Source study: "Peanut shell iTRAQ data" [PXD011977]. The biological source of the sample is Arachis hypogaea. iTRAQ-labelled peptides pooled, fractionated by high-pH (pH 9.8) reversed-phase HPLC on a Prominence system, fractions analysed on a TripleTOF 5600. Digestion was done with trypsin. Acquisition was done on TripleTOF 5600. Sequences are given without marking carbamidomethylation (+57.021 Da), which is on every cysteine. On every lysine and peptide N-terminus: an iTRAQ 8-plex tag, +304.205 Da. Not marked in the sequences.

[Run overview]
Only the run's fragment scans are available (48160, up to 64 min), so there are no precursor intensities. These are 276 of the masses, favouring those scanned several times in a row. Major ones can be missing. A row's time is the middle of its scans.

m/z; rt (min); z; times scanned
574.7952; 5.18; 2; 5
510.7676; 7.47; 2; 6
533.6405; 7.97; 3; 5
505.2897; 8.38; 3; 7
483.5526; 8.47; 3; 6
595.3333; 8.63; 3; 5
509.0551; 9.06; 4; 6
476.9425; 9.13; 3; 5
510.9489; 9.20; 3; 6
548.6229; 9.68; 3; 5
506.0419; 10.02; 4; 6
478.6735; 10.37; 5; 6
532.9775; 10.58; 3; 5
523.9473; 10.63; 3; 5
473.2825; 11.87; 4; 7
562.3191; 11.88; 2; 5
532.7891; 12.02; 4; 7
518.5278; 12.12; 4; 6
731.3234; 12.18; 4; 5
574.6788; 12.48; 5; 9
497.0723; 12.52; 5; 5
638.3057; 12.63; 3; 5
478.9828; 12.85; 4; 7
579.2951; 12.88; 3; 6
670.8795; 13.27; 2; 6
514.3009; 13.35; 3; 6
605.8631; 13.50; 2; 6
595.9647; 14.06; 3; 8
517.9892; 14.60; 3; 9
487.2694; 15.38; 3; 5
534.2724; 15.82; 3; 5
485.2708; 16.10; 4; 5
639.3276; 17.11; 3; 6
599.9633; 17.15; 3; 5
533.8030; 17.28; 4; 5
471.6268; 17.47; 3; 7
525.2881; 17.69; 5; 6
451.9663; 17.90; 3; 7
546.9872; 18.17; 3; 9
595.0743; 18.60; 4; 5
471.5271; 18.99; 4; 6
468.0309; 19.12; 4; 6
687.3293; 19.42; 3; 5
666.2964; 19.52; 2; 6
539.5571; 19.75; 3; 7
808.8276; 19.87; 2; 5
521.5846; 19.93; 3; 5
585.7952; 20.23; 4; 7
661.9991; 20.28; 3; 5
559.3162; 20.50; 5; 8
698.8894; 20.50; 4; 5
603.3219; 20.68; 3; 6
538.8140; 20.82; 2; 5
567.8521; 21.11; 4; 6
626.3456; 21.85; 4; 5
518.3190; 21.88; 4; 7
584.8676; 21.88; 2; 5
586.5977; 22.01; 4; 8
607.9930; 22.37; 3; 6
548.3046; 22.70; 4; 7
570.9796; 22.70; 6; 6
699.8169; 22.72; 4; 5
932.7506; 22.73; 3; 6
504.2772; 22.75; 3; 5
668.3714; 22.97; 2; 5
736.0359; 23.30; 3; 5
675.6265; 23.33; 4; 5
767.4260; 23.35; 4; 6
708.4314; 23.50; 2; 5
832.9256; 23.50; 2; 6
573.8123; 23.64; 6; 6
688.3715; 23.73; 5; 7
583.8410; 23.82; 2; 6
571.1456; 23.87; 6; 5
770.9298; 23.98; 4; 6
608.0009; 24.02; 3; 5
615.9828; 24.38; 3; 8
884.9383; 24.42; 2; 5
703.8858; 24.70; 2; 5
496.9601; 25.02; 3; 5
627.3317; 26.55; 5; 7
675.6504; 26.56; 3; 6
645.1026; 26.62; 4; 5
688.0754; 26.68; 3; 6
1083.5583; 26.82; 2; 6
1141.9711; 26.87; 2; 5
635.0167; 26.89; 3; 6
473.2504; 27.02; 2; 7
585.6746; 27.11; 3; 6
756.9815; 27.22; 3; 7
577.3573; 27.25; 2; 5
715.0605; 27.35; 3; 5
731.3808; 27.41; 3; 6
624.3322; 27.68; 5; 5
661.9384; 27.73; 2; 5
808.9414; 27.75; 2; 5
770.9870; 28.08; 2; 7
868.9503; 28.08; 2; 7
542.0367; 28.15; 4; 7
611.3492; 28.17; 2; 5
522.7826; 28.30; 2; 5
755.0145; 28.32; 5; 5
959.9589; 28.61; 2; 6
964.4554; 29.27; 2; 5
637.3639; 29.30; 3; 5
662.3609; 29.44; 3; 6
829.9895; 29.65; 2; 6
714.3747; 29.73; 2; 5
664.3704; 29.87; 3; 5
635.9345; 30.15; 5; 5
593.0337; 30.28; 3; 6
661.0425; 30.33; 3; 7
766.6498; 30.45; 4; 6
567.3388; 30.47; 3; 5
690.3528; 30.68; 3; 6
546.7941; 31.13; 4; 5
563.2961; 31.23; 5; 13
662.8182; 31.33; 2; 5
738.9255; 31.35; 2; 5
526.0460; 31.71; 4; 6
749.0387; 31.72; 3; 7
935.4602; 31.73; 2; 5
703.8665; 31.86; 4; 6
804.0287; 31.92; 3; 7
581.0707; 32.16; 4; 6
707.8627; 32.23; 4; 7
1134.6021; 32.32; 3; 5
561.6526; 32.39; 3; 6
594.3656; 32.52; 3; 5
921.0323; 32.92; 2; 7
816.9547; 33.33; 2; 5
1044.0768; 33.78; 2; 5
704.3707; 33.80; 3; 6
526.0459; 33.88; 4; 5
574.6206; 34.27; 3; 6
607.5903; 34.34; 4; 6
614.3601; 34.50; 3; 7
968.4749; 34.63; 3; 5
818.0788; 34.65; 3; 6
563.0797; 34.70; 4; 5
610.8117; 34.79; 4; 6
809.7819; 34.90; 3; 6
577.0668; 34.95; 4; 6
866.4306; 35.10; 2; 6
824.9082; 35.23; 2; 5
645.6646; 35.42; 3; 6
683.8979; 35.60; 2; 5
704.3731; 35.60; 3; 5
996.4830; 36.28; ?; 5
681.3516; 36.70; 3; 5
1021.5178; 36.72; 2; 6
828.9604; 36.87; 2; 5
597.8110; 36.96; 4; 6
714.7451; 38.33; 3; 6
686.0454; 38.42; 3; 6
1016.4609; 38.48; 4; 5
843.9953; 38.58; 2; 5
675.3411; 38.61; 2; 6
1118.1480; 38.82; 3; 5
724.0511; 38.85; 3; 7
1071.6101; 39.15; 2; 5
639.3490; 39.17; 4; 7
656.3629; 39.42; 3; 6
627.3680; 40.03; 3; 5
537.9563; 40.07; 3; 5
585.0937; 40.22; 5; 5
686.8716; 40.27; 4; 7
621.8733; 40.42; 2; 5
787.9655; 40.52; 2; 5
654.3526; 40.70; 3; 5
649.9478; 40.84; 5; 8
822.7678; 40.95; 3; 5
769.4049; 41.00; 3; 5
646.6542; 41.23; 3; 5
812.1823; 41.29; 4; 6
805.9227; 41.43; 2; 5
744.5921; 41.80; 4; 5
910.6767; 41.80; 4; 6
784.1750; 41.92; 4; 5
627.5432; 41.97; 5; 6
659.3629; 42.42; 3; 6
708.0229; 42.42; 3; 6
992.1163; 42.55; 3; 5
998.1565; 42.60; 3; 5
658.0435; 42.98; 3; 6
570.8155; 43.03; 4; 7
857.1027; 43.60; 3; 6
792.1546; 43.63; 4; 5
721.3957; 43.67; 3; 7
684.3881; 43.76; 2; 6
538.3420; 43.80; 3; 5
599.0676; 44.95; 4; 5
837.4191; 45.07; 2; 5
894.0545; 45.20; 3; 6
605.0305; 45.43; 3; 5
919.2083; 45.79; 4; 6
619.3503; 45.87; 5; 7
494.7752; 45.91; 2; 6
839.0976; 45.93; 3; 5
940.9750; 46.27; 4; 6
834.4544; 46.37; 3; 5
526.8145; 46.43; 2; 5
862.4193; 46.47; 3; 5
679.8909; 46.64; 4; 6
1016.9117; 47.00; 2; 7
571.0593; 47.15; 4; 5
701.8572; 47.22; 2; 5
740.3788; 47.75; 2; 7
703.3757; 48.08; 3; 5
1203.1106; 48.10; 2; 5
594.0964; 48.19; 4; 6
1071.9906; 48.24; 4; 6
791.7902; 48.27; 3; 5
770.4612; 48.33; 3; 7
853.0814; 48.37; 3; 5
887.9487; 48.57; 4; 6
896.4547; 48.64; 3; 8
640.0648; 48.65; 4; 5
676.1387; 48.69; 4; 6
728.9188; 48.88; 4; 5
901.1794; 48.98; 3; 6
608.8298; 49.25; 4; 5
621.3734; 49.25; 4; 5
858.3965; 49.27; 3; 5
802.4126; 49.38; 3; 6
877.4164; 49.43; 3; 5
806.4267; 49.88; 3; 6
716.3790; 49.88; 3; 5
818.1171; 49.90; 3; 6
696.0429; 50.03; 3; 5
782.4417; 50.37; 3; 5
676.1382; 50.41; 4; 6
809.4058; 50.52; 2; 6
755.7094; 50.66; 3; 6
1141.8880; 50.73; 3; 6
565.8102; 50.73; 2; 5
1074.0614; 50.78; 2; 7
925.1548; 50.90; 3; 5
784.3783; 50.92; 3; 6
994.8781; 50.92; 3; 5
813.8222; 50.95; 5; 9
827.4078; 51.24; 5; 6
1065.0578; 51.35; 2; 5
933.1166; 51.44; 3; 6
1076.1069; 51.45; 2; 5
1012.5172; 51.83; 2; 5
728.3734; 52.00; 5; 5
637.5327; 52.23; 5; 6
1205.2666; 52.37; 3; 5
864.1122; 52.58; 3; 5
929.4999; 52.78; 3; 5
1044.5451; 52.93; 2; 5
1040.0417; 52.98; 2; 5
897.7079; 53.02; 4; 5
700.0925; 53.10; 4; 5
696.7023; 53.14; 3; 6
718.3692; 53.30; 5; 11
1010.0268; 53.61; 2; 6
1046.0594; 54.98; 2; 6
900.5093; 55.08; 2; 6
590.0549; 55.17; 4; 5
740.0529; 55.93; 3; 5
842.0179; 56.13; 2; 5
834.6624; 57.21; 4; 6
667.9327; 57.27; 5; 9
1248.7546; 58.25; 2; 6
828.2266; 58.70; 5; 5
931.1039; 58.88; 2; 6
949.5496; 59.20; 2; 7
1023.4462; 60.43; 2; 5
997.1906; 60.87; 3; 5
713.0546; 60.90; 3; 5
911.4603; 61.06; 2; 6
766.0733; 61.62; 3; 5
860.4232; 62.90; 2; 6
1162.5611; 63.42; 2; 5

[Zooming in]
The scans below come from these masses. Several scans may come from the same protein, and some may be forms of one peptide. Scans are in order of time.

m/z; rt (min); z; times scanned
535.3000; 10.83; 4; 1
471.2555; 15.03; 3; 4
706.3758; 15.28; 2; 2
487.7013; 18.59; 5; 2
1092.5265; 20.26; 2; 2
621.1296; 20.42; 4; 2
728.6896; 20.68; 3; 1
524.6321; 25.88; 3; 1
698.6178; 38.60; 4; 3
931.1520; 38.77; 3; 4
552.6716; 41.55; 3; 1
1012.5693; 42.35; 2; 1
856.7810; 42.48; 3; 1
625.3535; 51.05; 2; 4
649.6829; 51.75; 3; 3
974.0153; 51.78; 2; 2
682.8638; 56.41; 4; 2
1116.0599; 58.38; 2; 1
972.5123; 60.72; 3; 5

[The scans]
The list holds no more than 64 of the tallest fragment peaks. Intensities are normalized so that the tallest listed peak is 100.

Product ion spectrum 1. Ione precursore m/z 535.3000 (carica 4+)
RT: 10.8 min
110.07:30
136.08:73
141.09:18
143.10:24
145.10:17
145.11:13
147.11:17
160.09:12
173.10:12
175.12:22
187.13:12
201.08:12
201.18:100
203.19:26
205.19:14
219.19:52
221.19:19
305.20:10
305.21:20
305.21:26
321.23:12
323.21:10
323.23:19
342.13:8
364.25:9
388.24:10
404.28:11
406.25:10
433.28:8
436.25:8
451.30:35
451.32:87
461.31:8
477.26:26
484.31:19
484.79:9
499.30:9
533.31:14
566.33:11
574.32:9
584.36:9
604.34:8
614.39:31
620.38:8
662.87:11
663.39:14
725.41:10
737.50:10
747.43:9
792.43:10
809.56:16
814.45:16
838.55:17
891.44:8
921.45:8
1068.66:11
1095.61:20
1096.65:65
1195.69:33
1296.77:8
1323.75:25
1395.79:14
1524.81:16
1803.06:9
Peak identities: 451.32 y(1) +K, 614.39 y(2) +Y, 814.45 y(4) +AE, 838.55 b(2) +TK, 484.31 b(3)^2 +E, 1096.65 b(4) +E, 1395.79 b(7) +VEA, 1524.81 b(8) +E, 725.41 y(3)-H2O, 1068.66 a(4), 136.08 Y immonium, 305.21 whole tag
Ranking:
* TKEEVEAEYK [firm]
Source protein: Nucleolar complex protein 3 homolog (Ahy_A08g040844, A0A445C0S8)

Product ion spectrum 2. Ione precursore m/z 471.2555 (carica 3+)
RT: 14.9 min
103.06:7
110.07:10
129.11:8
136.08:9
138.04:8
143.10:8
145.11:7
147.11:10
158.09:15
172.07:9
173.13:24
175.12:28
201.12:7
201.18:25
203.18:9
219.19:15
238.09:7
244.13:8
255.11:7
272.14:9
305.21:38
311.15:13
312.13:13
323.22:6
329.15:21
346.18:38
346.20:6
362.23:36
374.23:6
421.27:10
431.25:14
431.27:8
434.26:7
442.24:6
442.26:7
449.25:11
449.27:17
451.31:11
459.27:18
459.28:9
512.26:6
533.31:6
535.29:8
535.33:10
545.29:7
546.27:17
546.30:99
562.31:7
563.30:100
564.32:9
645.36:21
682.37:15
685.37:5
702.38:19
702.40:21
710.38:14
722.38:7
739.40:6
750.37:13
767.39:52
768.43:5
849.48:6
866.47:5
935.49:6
Peak identities: 175.12 y(1) +R, 346.18 y(3) +GN, 459.27 y(4) +I, 546.30 y(5) +S, 645.36 y(6) +V, 702.40 y(7) +G, 362.23 b(1) +G, 449.27 b(2) +S, 563.30 b(3) +N, 710.38 b(4) +F, 767.39 b(5) +G, 866.47 b(6) +V, 158.09 y(1)-NH3, 272.14 y(2)-NH3, 329.15 y(3)-NH3, 442.24 y(4)-NH3, 685.37 y(7)-NH3, 431.25 b(2)-H2O, 545.29 b(3)-H2O, 750.37 b(5)-NH3, 935.49 b(7)-H2O, 421.27 a(2), 739.40 a(5), 201.12 int. SI, 244.13 int. GVS, 305.21 whole tag
Ranking:
* GSNFGVSIGNR [firm]
Source protein: 3-cyanoalanine hydratase (Ahy_B03g066445, A0A445A437)

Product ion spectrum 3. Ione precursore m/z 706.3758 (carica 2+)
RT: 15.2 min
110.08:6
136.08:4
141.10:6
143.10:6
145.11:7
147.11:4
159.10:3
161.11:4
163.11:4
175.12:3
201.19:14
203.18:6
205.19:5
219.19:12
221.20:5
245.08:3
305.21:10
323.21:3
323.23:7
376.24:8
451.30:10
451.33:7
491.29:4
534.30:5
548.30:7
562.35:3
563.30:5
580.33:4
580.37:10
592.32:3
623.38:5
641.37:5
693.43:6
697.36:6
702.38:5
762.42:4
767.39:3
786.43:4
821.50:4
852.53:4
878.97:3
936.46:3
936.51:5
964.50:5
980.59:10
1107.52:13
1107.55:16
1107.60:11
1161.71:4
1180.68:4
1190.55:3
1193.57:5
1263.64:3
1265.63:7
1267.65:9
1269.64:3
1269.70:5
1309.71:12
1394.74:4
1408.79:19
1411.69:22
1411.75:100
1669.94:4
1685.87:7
The same neutral mass as scan 2, at another charge and at about the same time. Shared peaks include scan 2's b(3), b(5), y(1) and y(7).
Peak identities: 175.12 y(1) +R, 702.38 y(7), 563.30 b(3) +GSN, 767.39 b(5) +FG, 936.46 b(7)-NH3
Ranking:
* GSNFGVSIGNR [good]
Source protein: 3-cyanoalanine hydratase (Ahy_B03g066445, A0A445A437)

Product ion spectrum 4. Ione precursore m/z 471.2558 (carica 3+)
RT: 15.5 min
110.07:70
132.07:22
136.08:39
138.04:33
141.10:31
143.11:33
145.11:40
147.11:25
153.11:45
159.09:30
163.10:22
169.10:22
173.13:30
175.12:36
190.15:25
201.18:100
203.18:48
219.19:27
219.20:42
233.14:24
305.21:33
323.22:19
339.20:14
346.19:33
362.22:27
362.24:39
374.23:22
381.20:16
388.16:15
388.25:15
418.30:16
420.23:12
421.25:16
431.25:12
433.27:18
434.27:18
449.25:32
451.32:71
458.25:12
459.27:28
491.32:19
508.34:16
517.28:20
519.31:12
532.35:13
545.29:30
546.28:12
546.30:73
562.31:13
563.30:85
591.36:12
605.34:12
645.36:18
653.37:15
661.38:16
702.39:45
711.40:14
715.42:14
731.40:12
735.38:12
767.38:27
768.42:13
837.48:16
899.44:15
Same precursor as scan 2. Recurring here: scan 2's b(1), b(3), y(1), y(4), y(5), y(6) and y(7).
Peak identities: 175.12 y(1) +R, 459.27 y(4) +IGN, 546.30 y(5) +S, 645.36 y(6) +V, 702.39 y(7) +G, 362.24 b(1) +G, 563.30 b(3) +SN, 431.25 b(2)-H2O, 545.29 b(3)-H2O, 546.28 b(3)-NH3, 305.21 whole tag
Ranking:
* GSNFGVSIGNR [firm]
Source protein: 3-cyanoalanine hydratase (Ahy_B03g066445, A0A445A437)

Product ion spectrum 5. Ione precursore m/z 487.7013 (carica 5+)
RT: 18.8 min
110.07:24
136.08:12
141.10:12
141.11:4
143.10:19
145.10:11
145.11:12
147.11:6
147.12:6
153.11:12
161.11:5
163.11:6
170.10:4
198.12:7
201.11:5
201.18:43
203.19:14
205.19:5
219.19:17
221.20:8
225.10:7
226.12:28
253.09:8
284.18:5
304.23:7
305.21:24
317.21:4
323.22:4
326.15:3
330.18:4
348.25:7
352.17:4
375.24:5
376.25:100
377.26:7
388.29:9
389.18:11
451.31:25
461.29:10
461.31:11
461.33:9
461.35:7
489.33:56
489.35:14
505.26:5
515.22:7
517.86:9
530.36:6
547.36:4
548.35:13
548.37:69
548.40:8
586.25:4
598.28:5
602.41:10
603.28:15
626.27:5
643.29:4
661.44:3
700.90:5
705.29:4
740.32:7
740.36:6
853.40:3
Peak identities: 451.31 y(1) +K, 548.37 y(2) +P, 661.44 y(3) +I, 700.90 y(9)^2, 376.25 b(1) +A, 489.33 b(2) +I, 602.41 b(3) +I, 517.86 b(4)^2 +K, 530.36 y(2)-H2O, 348.25 a(1), 461.33 a(2), 253.09 int. DH, 515.22 int. YVDH, 740.32 int. PQYVDH, 110.07 H immonium, 136.08 Y immonium, 305.21 whole tag
Ranking:
* AIIKPQYVDHIPK [firm]
Source protein: ABC transporter E family member (Ahy_Scaffold1g107279, A0A444WV33)

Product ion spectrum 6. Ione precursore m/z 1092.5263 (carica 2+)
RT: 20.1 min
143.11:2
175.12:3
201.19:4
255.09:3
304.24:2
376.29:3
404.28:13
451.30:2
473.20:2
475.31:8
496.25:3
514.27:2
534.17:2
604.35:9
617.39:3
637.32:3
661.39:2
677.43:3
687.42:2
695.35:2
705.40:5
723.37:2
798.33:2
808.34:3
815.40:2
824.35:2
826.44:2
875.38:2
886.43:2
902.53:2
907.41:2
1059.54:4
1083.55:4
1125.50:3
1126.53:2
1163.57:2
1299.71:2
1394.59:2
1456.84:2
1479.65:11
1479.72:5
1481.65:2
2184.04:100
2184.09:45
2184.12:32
Peak identities: 175.12 y(1) +R, 496.25 y(4) +SYA, 695.35 y(6) +AQ, 1125.50 y(10), 1479.65 y(13) +PQE, 404.28 b(1) +V, 475.31 b(2) +A, 604.35 b(3) +E, 705.40 b(4) +T, 1059.54 b(7) +PQE, 376.29 a(1), 1083.55 precursor-H2O^2, 2184.04 precursor
Ranking:
* VAETPQETAEEAQSYAR [firm]
Source protein: ABC transporter E family member (Ahy_Scaffold1g107279, A0A444WV33)

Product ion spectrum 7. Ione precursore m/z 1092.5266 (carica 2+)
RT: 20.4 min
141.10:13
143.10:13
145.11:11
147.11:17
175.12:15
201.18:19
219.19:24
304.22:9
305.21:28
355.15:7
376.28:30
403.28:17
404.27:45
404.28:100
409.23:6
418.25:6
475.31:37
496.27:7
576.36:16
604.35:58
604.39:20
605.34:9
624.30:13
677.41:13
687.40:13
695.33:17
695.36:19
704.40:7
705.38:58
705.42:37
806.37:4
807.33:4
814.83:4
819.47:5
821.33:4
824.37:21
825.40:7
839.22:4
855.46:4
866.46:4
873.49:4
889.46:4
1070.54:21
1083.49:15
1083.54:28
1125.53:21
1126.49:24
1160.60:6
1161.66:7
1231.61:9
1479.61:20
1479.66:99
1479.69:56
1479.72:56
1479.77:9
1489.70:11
Same precursor as scan 6 and at about the same time. Recurring here: scan 6's b(1), b(3), b(4), y(1), y(6) and y(13).
Peak identities: 175.12 y(1) +R, 624.30 y(5), 695.36 y(6) +A, 824.37 y(7) +E, 1125.53 y(10) +TAE, 1479.66 y(13) +PQE, 404.28 b(1) +V, 604.35 b(3) +AE, 705.42 b(4) +T, 1160.60 b(8), 806.37 y(7)-H2O, 687.40 b(4)-H2O, 376.28 a(1), 576.36 a(3), 677.41 a(4), 1083.54 precursor-H2O^2
Ranking:
* VAETPQETAEEAQSYAR [firm]
Source protein: ABC transporter E family member (Ahy_Scaffold1g107279, A0A444WV33)

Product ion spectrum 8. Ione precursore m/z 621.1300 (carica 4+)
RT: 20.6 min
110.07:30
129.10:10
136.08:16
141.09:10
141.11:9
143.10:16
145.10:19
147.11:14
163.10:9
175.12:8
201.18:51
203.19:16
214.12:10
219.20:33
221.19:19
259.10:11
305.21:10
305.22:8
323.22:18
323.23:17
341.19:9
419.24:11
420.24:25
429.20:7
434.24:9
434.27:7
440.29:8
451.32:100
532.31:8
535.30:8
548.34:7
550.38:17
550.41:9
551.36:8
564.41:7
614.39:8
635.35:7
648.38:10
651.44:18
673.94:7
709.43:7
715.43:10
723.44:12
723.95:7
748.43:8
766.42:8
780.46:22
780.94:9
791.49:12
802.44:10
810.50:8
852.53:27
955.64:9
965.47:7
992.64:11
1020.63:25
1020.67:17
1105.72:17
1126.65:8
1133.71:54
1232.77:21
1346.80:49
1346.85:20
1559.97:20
Peak identities: 451.32 y(1) +K, 550.38 y(2) +V, 651.44 y(3) +T, 420.24 b(1) +D, 852.53 b(2) +K, 1020.63 b(4) +PA, 1133.71 b(5) +I, 1232.77 b(6) +V, 1346.80 b(7) +N, 723.44 b(8)^2 +V, 1559.97 b(9) +N, 780.46 b(9)^2, 791.49 y(5)-H2O, 1105.72 a(5)
Ranking:
* DKPAIVNVNIGTTVK [firm]
Source protein: Serine decarboxylase (Ahy_B09g097916, A0A444XQ89)

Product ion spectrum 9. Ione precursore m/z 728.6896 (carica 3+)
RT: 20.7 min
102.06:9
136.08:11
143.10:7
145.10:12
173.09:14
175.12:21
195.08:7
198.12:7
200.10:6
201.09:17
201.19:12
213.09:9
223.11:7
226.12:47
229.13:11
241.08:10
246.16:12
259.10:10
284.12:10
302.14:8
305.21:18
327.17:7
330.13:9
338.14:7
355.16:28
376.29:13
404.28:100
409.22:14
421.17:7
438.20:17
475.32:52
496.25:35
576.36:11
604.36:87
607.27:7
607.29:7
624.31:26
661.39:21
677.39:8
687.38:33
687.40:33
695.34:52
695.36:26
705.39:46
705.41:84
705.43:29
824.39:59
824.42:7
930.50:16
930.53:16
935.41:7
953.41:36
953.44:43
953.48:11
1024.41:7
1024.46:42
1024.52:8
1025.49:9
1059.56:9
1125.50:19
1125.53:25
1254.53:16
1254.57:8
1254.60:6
The same neutral mass as scan 7, at another charge and at about the same time. The peaks in common include that scan's b(1), b(3), b(4), y(1), y(5), y(6), y(7) and y(10).
Peak identities: 175.12 y(1) +R, 246.16 y(2) +A, 409.22 y(3) +Y, 496.25 y(4) +S, 624.31 y(5) +Q, 695.34 y(6) +A, 824.39 y(7) +E, 953.44 y(8) +E, 1024.46 y(9) +A, 1125.53 y(10) +T, 1254.57 y(11) +E, 404.28 b(1) +V, 475.32 b(2) +A, 604.36 b(3) +E, 705.41 b(4) +T, 930.53 b(6) +PQ, 1059.56 b(7) +E, 229.13 y(2)-NH3, 607.29 y(5)-NH3, 935.41 y(8)-H2O, 687.40 b(4)-H2O, 376.29 a(1), 576.36 a(3), 198.12 int. PQ-CO, 200.10 int. AQ, 201.09 int. AE, 226.12 int. PQ, 330.13 int. AEE, 136.08 Y immonium, 305.21 whole tag
Ranking:
* VAETPQETAEEAQSYAR [firm]
Source protein: ABC transporter E family member (Ahy_Scaffold1g107279, A0A444WV33)

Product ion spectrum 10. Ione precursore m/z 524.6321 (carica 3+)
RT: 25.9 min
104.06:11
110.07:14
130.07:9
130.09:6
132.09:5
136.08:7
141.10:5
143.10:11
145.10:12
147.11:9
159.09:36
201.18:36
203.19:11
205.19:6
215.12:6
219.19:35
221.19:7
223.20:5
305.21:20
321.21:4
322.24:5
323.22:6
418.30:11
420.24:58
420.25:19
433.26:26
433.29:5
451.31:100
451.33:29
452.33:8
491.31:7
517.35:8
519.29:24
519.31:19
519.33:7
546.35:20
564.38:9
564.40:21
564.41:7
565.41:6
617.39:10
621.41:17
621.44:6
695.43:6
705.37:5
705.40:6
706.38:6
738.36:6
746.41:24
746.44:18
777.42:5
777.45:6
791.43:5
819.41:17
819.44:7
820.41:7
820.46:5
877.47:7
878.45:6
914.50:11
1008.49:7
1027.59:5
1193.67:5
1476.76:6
Peak identities: 451.31 y(1) +K, 564.40 y(2) +I, 695.43 y(3) +M, 433.26 b(1) +Q, 546.35 b(2) +L, 617.39 b(3) +A, 746.44 b(4) +E, 877.47 b(5) +M, 1008.49 b(6) +M, 305.21 whole tag
Ranking:
* QLAEMMIK [firm]
Source protein: UDP-glucuronate decarboxylase (Ahy_A03g016988, A0A445E4X9)
Likely co-fragmented peptide: IVMEHITTMDAVK (4+, m/z 524.79): 621.41 y(3), 777.45 b(4), 914.50 b(5), 1027.59 b(6)

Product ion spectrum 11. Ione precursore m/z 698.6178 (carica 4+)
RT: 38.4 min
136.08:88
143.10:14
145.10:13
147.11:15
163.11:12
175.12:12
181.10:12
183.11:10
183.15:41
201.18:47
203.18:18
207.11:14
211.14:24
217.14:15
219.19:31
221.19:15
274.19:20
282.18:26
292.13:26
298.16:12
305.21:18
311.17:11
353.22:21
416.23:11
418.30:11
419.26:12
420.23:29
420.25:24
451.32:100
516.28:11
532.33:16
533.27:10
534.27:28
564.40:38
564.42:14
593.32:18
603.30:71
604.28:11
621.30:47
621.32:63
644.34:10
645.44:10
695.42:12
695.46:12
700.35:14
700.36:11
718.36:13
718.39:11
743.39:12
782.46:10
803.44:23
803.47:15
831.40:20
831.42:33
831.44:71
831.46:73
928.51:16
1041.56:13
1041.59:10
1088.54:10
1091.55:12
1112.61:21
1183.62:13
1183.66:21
Peak identities: 451.32 y(1) +K, 564.40 y(2) +I, 782.46 y(4) +SM, 420.23 b(1) +D, 621.32 b(3) +NS, 718.36 b(4) +P, 831.46 b(5) +L, 928.51 b(6) +P, 1041.59 b(7) +I, 1112.61 b(8) +A, 1183.66 b(9) +A, 274.19 y(2)-NH3^2, 831.44 y(12)-H2O^2, 603.30 b(3)-H2O, 700.35 b(4)-H2O, 593.32 a(3), 211.14 int. PL, 282.18 int. PIA, 292.13 int. YQ, 353.22 int. PIAA, 516.28 int. PIAAY, 644.34 int. PIAAYQ, 136.08 Y immonium, 305.21 whole tag
Ranking:
* DNSPLPIAAYQVSGEYSMIK [firm]
Source protein: Delta-aminolevulinic acid dehydratase (Ahy_A07g033747, A0A445CA05)

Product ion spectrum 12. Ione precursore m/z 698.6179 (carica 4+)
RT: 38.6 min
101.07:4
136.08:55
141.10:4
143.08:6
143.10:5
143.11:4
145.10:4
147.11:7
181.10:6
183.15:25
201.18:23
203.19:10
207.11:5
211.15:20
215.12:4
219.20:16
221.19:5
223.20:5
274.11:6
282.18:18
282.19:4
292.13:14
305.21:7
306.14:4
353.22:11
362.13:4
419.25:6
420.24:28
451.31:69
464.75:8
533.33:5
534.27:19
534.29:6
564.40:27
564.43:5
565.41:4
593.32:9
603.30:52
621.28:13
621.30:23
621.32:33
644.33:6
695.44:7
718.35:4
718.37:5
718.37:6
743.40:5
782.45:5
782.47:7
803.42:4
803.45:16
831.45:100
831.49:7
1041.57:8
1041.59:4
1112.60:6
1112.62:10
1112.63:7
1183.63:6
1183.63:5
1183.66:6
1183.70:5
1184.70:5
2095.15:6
Same precursor as scan 11 and at about the same time. Shared peaks include that scan's b(4), b(5), b(7), b(8), b(9), y(1), y(2) and y(4).
Peak identities: 451.31 y(1) +K, 564.40 y(2) +I, 695.44 y(3) +M, 782.47 y(4) +S, 420.24 b(1) +D, 534.29 b(2) +N, 621.32 b(3) +S, 718.37 b(4) +P, 831.45 b(5) +L, 1041.59 b(7) +PI, 1112.63 b(8) +A, 1183.66 b(9) +A, 464.75 y(5)-NH3^2, 603.30 b(3)-H2O, 593.32 a(3), 803.45 a(5), 274.11 int. SGE, 282.18 int. PIA, 353.22 int. PIAA, 136.08 Y immonium, 305.21 whole tag
Ranking:
* DNSPLPIAAYQVSGEYSMIK [firm]
Source protein: Delta-aminolevulinic acid dehydratase (Ahy_A07g033747, A0A445CA05)

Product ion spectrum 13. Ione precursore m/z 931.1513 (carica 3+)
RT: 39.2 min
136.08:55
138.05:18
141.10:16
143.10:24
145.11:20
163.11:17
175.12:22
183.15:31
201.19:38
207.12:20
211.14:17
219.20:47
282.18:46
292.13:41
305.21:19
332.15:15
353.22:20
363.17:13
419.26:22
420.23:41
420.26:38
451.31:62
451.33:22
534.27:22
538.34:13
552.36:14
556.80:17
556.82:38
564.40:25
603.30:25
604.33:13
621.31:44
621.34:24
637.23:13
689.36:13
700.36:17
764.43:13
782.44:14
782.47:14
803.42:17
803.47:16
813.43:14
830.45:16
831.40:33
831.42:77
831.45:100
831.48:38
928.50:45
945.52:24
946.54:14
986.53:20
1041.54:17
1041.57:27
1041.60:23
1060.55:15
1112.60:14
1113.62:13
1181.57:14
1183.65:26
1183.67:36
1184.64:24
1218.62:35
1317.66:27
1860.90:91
The same neutral mass as scan 11, in a different charge state. Shared peaks include that scan's b(5), b(6), b(7), b(8), b(9), y(1), y(2) and y(4).
Peak identities: 451.31 y(1) +K, 564.40 y(2) +I, 782.47 y(4) +SM, 945.52 y(5) +Y, 1218.62 y(8) +SGE, 420.23 b(1) +D, 534.27 b(2) +N, 621.31 b(3) +S, 831.45 b(5) +PL, 928.50 b(6) +P, 1041.57 b(7) +I, 1112.60 b(8) +A, 1183.65 b(9) +A, 831.42 y(12)-H2O^2, 603.30 b(3)-H2O, 700.36 b(4)-H2O, 813.43 b(5)-H2O, 136.08 Y immonium, 305.21 whole tag
Ranking:
* DNSPLPIAAYQVSGEYSMIK [good]
Source protein: Delta-aminolevulinic acid dehydratase (Ahy_A07g033747, A0A445CA05)

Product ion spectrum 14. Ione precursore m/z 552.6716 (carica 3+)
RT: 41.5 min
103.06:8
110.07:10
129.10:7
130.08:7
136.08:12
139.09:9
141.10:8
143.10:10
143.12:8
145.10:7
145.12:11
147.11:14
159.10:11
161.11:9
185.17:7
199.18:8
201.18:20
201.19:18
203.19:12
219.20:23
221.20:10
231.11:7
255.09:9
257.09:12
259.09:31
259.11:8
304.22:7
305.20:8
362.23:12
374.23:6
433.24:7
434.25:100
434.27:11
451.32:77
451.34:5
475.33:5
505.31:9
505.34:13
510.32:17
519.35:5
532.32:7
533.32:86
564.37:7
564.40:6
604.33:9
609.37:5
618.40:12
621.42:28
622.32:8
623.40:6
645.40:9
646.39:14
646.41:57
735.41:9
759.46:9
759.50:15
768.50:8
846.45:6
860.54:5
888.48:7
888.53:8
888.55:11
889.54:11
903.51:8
Peak identities: 451.32 y(1) +K, 564.40 y(2) +L, 621.42 y(3) +G, 434.25 b(1) +E, 533.32 b(2) +V, 646.41 b(3) +L, 759.50 b(4) +L, 888.53 b(5) +E, 860.54 a(5)
Ranking:
* EVLLEFGLK [firm]
Source protein: non-specific serine/threonine protein kinase (Ahy_A09g042769, A0A445BGR9)

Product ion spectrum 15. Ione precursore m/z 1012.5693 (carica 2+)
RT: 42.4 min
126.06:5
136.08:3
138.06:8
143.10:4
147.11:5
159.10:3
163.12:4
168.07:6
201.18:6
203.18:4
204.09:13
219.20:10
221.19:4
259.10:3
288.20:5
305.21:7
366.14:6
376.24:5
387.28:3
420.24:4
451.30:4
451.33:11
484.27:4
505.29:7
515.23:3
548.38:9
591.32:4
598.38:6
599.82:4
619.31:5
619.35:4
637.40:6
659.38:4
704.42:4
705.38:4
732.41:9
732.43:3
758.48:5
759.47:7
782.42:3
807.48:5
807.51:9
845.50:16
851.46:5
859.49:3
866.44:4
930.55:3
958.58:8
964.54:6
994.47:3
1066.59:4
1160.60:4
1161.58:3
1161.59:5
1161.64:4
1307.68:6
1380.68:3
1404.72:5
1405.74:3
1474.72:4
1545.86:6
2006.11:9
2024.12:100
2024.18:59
Peak identities: 451.33 y(1) +K, 637.40 y(2) +W, 807.51 y(4) +GL, 1066.59 y(7) +GSD, 376.24 b(1) +A, 505.29 b(2) +E, 732.41 b(4) +NL, 845.50 b(5) +L, 958.58 b(6) +L, 1161.64 y(8)-H2O, 305.21 whole tag
Ranking:
* AENLLLGSDGLWK [firm]
Source protein: non-specific serine/threonine protein kinase (Ahy_B08g090914, A0A444Y0U7)

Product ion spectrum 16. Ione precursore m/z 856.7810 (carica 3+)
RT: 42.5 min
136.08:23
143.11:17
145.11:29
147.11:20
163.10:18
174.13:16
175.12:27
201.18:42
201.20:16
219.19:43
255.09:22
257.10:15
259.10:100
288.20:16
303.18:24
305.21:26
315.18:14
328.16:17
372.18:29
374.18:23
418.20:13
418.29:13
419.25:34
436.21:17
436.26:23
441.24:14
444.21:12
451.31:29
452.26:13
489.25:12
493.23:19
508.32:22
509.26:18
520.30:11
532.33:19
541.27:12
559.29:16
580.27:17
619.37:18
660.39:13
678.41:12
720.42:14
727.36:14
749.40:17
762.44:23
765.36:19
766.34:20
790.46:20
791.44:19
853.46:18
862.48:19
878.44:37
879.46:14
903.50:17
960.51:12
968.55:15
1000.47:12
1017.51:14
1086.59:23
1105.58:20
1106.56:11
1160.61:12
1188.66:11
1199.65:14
Peak identities: 493.23 y(5), 580.27 y(6) +S, 765.36 y(8) +GQ, 878.44 y(9) +L, 436.26 b(1) +M, 1086.59 b(8)-H2O, 1199.65 b(9)-H2O, 305.21 whole tag
Ranking:
* MSGPILNSLSSANILGQSSGSSR via the M+1 peak [speculative]
* MSGPILNSLSSAN[Deamidated]ILGQSSGSSR [speculative]
* MSGPILN[Deamidated]SLSSANILGQSSGSSR [speculative]
Deamidation and a 13C precursor both add about 1 Da.
Source protein: non-specific serine/threonine protein kinase (Ahy_A01g001650, A0A445EP82), if the peptide is right

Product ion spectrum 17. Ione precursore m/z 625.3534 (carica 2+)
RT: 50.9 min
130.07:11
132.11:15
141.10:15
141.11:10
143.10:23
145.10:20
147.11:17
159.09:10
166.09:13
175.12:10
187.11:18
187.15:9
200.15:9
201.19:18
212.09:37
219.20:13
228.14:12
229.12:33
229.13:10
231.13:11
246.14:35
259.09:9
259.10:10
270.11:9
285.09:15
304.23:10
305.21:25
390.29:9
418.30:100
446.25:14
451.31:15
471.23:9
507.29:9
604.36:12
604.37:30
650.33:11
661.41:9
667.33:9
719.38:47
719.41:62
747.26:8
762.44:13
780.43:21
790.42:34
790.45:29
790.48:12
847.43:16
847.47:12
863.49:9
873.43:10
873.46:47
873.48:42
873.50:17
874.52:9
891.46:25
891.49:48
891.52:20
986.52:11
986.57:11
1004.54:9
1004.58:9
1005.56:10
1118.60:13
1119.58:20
Peak identities: 246.14 y(2) +NI, 418.30 b(1) +L, 604.37 b(2) +W, 719.41 b(3) +D, 790.45 b(4) +A, 891.49 b(5) +T, 1004.58 b(6) +I, 1118.60 b(7) +N, 229.12 y(2)-NH3, 873.48 b(5)-H2O, 986.57 b(6)-H2O, 390.29 a(1), 863.49 a(5), 159.09 W immonium, 305.21 whole tag
Ranking:
* LWDATINI [firm]
Source protein: UDENN domain-containing protein (Ahy_B03g065924, A0A445A2X0)

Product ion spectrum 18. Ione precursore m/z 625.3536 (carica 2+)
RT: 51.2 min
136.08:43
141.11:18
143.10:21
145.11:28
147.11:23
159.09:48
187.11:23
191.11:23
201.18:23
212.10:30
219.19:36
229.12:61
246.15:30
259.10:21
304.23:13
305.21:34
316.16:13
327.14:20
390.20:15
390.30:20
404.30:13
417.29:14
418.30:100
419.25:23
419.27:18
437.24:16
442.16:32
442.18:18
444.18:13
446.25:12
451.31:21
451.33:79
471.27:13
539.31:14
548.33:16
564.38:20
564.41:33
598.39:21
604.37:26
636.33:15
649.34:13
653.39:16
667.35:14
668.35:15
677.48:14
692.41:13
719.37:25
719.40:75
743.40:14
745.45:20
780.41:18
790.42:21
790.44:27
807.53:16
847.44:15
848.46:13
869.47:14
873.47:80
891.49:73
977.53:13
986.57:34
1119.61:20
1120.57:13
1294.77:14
Same precursor as scan 17 and at about the same time. The peaks in common include that scan's b(1), b(2), b(3), b(4), b(5) and y(2).
Peak identities: 246.15 y(2) +NI, 418.30 b(1) +L, 604.37 b(2) +W, 719.40 b(3) +D, 790.44 b(4) +A, 891.49 b(5) +T, 229.12 y(2)-NH3, 873.47 b(5)-H2O, 986.57 b(6)-H2O, 390.30 a(1), 159.09 W immonium, 305.21 whole tag
Ranking:
* LWDATINI [firm]
Source protein: UDENN domain-containing protein (Ahy_B03g065924, A0A445A2X0)

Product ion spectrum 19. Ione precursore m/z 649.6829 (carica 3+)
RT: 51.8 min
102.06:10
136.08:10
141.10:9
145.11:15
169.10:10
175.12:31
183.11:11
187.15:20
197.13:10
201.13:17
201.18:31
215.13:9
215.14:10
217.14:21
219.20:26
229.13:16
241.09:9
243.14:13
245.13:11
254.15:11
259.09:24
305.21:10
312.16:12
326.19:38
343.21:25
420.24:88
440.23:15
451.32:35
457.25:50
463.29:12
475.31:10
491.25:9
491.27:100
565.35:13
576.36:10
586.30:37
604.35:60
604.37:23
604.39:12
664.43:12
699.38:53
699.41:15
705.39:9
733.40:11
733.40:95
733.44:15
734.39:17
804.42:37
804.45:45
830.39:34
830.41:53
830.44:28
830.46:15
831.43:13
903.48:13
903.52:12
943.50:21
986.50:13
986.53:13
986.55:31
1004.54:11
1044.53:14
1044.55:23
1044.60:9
Peak identities: 175.12 y(1) +R, 343.21 y(3) +PA, 457.25 y(4) +N, 229.13 y(4)^2, 586.30 y(5) +E, 699.38 y(6) +I, 830.41 y(7) +M, 943.50 y(8) +L, 1044.55 y(9) +T, 420.24 b(1) +D, 491.27 b(2) +A, 604.35 b(3) +I, 733.40 b(4) +E, 804.45 b(5) +A, 903.52 b(6) +V, 1004.54 b(7) +T, 326.19 y(3)-NH3, 440.23 y(4)-NH3, 986.55 b(7)-H2O, 463.29 a(2), 576.36 a(3), 183.11 int. VT-H2O, 201.13 int. VT, 217.14 int. LM-CO, 245.13 int. LM, 305.21 whole tag
Ranking:
* DAIEAVTLMIENPAR [firm]
Source protein: UDP-glucuronate decarboxylase (Ahy_A03g016988, A0A445E4X9)

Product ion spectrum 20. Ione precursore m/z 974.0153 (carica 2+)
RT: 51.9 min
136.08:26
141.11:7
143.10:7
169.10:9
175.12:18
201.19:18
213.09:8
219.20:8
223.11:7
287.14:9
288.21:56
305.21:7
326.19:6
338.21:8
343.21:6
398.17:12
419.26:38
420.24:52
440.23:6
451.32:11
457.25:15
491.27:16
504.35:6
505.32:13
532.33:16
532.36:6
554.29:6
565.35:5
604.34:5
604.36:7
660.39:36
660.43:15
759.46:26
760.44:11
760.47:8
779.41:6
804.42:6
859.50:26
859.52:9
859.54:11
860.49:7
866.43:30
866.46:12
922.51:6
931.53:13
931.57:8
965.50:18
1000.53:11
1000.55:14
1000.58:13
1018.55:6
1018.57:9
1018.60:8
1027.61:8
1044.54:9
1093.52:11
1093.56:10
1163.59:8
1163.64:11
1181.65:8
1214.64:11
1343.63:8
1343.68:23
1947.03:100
The same neutral mass as scan 19, at another charge and at about the same time. The peaks in common include that scan's b(1), b(2), b(3), y(1), y(3), y(4) and y(9).
Peak identities: 175.12 y(1) +R, 343.21 y(3) +PA, 457.25 y(4) +N, 1044.54 y(9), 1214.64 y(11) +AV, 1343.68 y(12) +E, 420.24 b(1) +D, 491.27 b(2) +A, 604.36 b(3) +I, 804.42 b(5) +EA, 440.23 y(4)-NH3, 965.50 precursor-NH3^2, 1947.03 precursor
Ranking:
* DAIEAVTLMIENPAR [firm]
Source protein: UDP-glucuronate decarboxylase (Ahy_A03g016988, A0A445E4X9)
Likely co-fragmented peptide: NLQVTASYPDGQSYQVSYNVDLR (3+, m/z 974.48): 532.33 b(2), 660.39 b(3), 759.46 b(4), 866.43 y(7), 1018.57 b(7), 1093.56 y(9)

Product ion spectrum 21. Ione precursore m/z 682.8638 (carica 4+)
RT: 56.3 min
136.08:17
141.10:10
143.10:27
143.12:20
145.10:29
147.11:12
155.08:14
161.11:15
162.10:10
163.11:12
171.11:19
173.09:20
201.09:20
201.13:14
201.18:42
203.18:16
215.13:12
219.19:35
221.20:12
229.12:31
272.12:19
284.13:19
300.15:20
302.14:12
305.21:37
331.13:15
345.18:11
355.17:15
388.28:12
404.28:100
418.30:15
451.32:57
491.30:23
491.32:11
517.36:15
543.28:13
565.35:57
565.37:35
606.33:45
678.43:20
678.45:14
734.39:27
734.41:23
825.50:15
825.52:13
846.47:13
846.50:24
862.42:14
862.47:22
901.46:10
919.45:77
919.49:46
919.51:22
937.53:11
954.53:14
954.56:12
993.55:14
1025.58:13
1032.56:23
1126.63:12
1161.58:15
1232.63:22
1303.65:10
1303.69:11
Peak identities: 451.32 y(1) +K, 565.37 y(2) +N, 678.45 y(3) +L, 825.52 y(4) +F, 954.56 y(5) +E, 1025.58 y(6) +A, 1126.63 y(7) +T, 404.28 b(1) +V, 491.30 b(2) +S, 606.33 b(3) +N[Deamidated], 734.39 b(4) +Q, 862.47 b(5) +Q, 919.49 b(6) +G, 1032.56 b(7) +L, 1232.63 b(9) +EA, 1303.69 b(10) +A, 937.53 y(5)-NH3, 901.46 b(6)-H2O, 272.12 int. EAA, 302.14 int. EAT, 331.13 int. SN[Deamidated]Q, 305.21 whole tag
Ranking:
* VSN[Deamidated]QQGLEAAVEATAEFLNK [good]
Source protein: pyruvate decarboxylase (Ahy_A10g051169, A0A445BBS5)

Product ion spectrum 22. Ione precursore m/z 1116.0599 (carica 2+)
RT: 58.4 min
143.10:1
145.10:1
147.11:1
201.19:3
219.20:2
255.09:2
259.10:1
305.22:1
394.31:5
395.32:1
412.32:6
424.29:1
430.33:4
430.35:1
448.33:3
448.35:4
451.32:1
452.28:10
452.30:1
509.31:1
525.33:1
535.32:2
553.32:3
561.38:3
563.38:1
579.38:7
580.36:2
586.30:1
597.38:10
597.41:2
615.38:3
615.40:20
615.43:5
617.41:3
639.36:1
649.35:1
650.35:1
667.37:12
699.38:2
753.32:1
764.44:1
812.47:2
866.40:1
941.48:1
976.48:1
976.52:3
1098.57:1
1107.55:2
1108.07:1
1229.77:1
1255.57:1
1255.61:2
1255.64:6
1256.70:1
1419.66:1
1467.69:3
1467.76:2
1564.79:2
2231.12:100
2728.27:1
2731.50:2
Peak identities: 586.30 y(4), 699.38 y(5) +L, 812.47 y(6) +I, 1255.64 y(9) +WQE, 1467.76 y(11) +PD, 1564.79 y(12) +P, 452.28 b(1) +F, 553.32 b(2) +T, 667.37 b(3) +N, 764.44 b(4) +P, 976.52 b(6) +PD, 535.32 b(2)-H2O, 650.35 b(3)-NH3, 424.29 a(1), 525.33 a(2), 1107.55 precursor-NH3^2
Ranking:
* FTNPPDWQEILTYFR [firm]
Source protein: ABC transporter E family member (Ahy_Scaffold1g107279, A0A444WV33)

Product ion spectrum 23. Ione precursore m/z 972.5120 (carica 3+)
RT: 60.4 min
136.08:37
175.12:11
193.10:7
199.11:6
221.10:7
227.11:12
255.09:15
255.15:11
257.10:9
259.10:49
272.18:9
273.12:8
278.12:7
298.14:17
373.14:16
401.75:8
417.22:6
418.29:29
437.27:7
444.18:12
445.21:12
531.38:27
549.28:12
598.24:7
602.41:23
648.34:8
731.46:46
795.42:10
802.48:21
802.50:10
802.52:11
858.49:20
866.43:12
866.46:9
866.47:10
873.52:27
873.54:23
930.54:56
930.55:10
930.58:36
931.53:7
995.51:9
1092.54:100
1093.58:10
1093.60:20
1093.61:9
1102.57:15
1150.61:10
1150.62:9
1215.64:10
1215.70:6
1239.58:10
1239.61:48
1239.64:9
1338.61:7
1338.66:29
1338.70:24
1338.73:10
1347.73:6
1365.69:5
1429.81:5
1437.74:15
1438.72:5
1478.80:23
Peak identities: 272.18 y(2) +PR, 549.28 y(5) +GGY, 648.34 y(6) +V, 795.42 y(7) +F, 866.46 y(8) +A, 995.51 y(9) +E, 1092.54 y(10) +P, 1239.61 y(11) +F, 1338.70 y(12) +V, 1437.74 y(13) +V, 418.29 b(1) +L, 531.38 b(2) +L, 602.41 b(3) +A, 731.46 b(4) +E, 802.50 b(5) +A, 873.54 b(6) +A, 930.55 b(7) +G, 1093.61 b(8) +Y, 1150.62 b(9) +G, 1478.80 b(12) +SQL, 255.15 y(2)-NH3, 1347.73 b(11)-H2O, 136.08 Y immonium
Ranking:
* LLAEAAGYGSQLVVFPEAFVGGYPR [firm]
Source protein: 3-cyanoalanine hydratase (Ahy_B03g066445, A0A445A437)

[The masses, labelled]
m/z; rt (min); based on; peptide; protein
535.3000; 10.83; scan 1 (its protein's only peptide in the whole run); TKEEVEAEYK; Nucleolar complex protein 3 homolog (A0A445C0S8) (rests on one peptide)
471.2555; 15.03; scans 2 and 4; GSNFGVSIGNR; 3-cyanoalanine hydratase (A0A445A437)
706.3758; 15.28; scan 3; GSNFGVSIGNR; 3-cyanoalanine hydratase (A0A445A437)
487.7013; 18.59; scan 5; AIIKPQYVDHIPK; ABC transporter E family member (A0A444WV33)
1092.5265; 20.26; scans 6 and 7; VAETPQETAEEAQSYAR; ABC transporter E family member (A0A444WV33)
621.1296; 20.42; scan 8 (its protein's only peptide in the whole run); DKPAIVNVNIGTTVK; Serine decarboxylase (A0A444XQ89) (rests on one peptide)
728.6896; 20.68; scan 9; VAETPQETAEEAQSYAR; ABC transporter E family member (A0A444WV33)
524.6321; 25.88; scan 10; QLAEMMIK; UDP-glucuronate decarboxylase (A0A445E4X9)
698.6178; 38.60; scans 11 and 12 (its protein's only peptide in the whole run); DNSPLPIAAYQVSGEYSMIK; Delta-aminolevulinic acid dehydratase (A0A445CA05) (rests on one peptide)
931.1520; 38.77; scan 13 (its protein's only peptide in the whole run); DNSPLPIAAYQVSGEYSMIK; Delta-aminolevulinic acid dehydratase (A0A445CA05) (rests on one peptide)
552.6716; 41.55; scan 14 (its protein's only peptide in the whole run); EVLLEFGLK; non-specific serine/threonine protein kinase (A0A445BGR9) (rests on one peptide)
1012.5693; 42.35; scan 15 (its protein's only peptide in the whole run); AENLLLGSDGLWK; non-specific serine/threonine protein kinase (A0A444Y0U7) (rests on one peptide)
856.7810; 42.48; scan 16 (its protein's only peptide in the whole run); MSGPILNSLSSANILGQSSGSSR via the M+1 peak (only a guess); non-specific serine/threonine protein kinase (A0A445EP82), if the peptide is right (rests on one peptide)
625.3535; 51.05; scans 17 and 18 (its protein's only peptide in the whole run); LWDATINI; UDENN domain-containing protein (A0A445A2X0) (rests on one peptide)
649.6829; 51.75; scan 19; DAIEAVTLMIENPAR; UDP-glucuronate decarboxylase (A0A445E4X9)
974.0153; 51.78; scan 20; DAIEAVTLMIENPAR; UDP-glucuronate decarboxylase (A0A445E4X9)
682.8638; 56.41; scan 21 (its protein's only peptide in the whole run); VSN[Deamidated]QQGLEAAVEATAEFLNK; pyruvate decarboxylase (A0A445BBS5) (rests on one peptide)
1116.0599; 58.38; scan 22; FTNPPDWQEILTYFR; ABC transporter E family member (A0A444WV33)
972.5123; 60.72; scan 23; LLAEAAGYGSQLVVFPEAFVGGYPR; 3-cyanoalanine hydratase (A0A445A437)

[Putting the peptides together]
- Scans 2, 3, 4 and 23: 2 peptides of 3-cyanoalanine hydratase (Ahy_B03g066445, A0A445A437). These scans cover residues 55-90 of its 352 residues.
- Scans 5, 6, 7, 9 and 22: 3 peptides of ABC transporter E family member (Ahy_Scaffold1g107279, A0A444WV33). These scans cover residues 134-148, 166-178 and 333-349 of its 606 residues.
- Scans 10, 19 and 20: 2 peptides of UDP-glucuronate decarboxylase (Ahy_A03g016988, A0A445E4X9). These scans cover residues 272-286 and 305-312 of its 394 residues.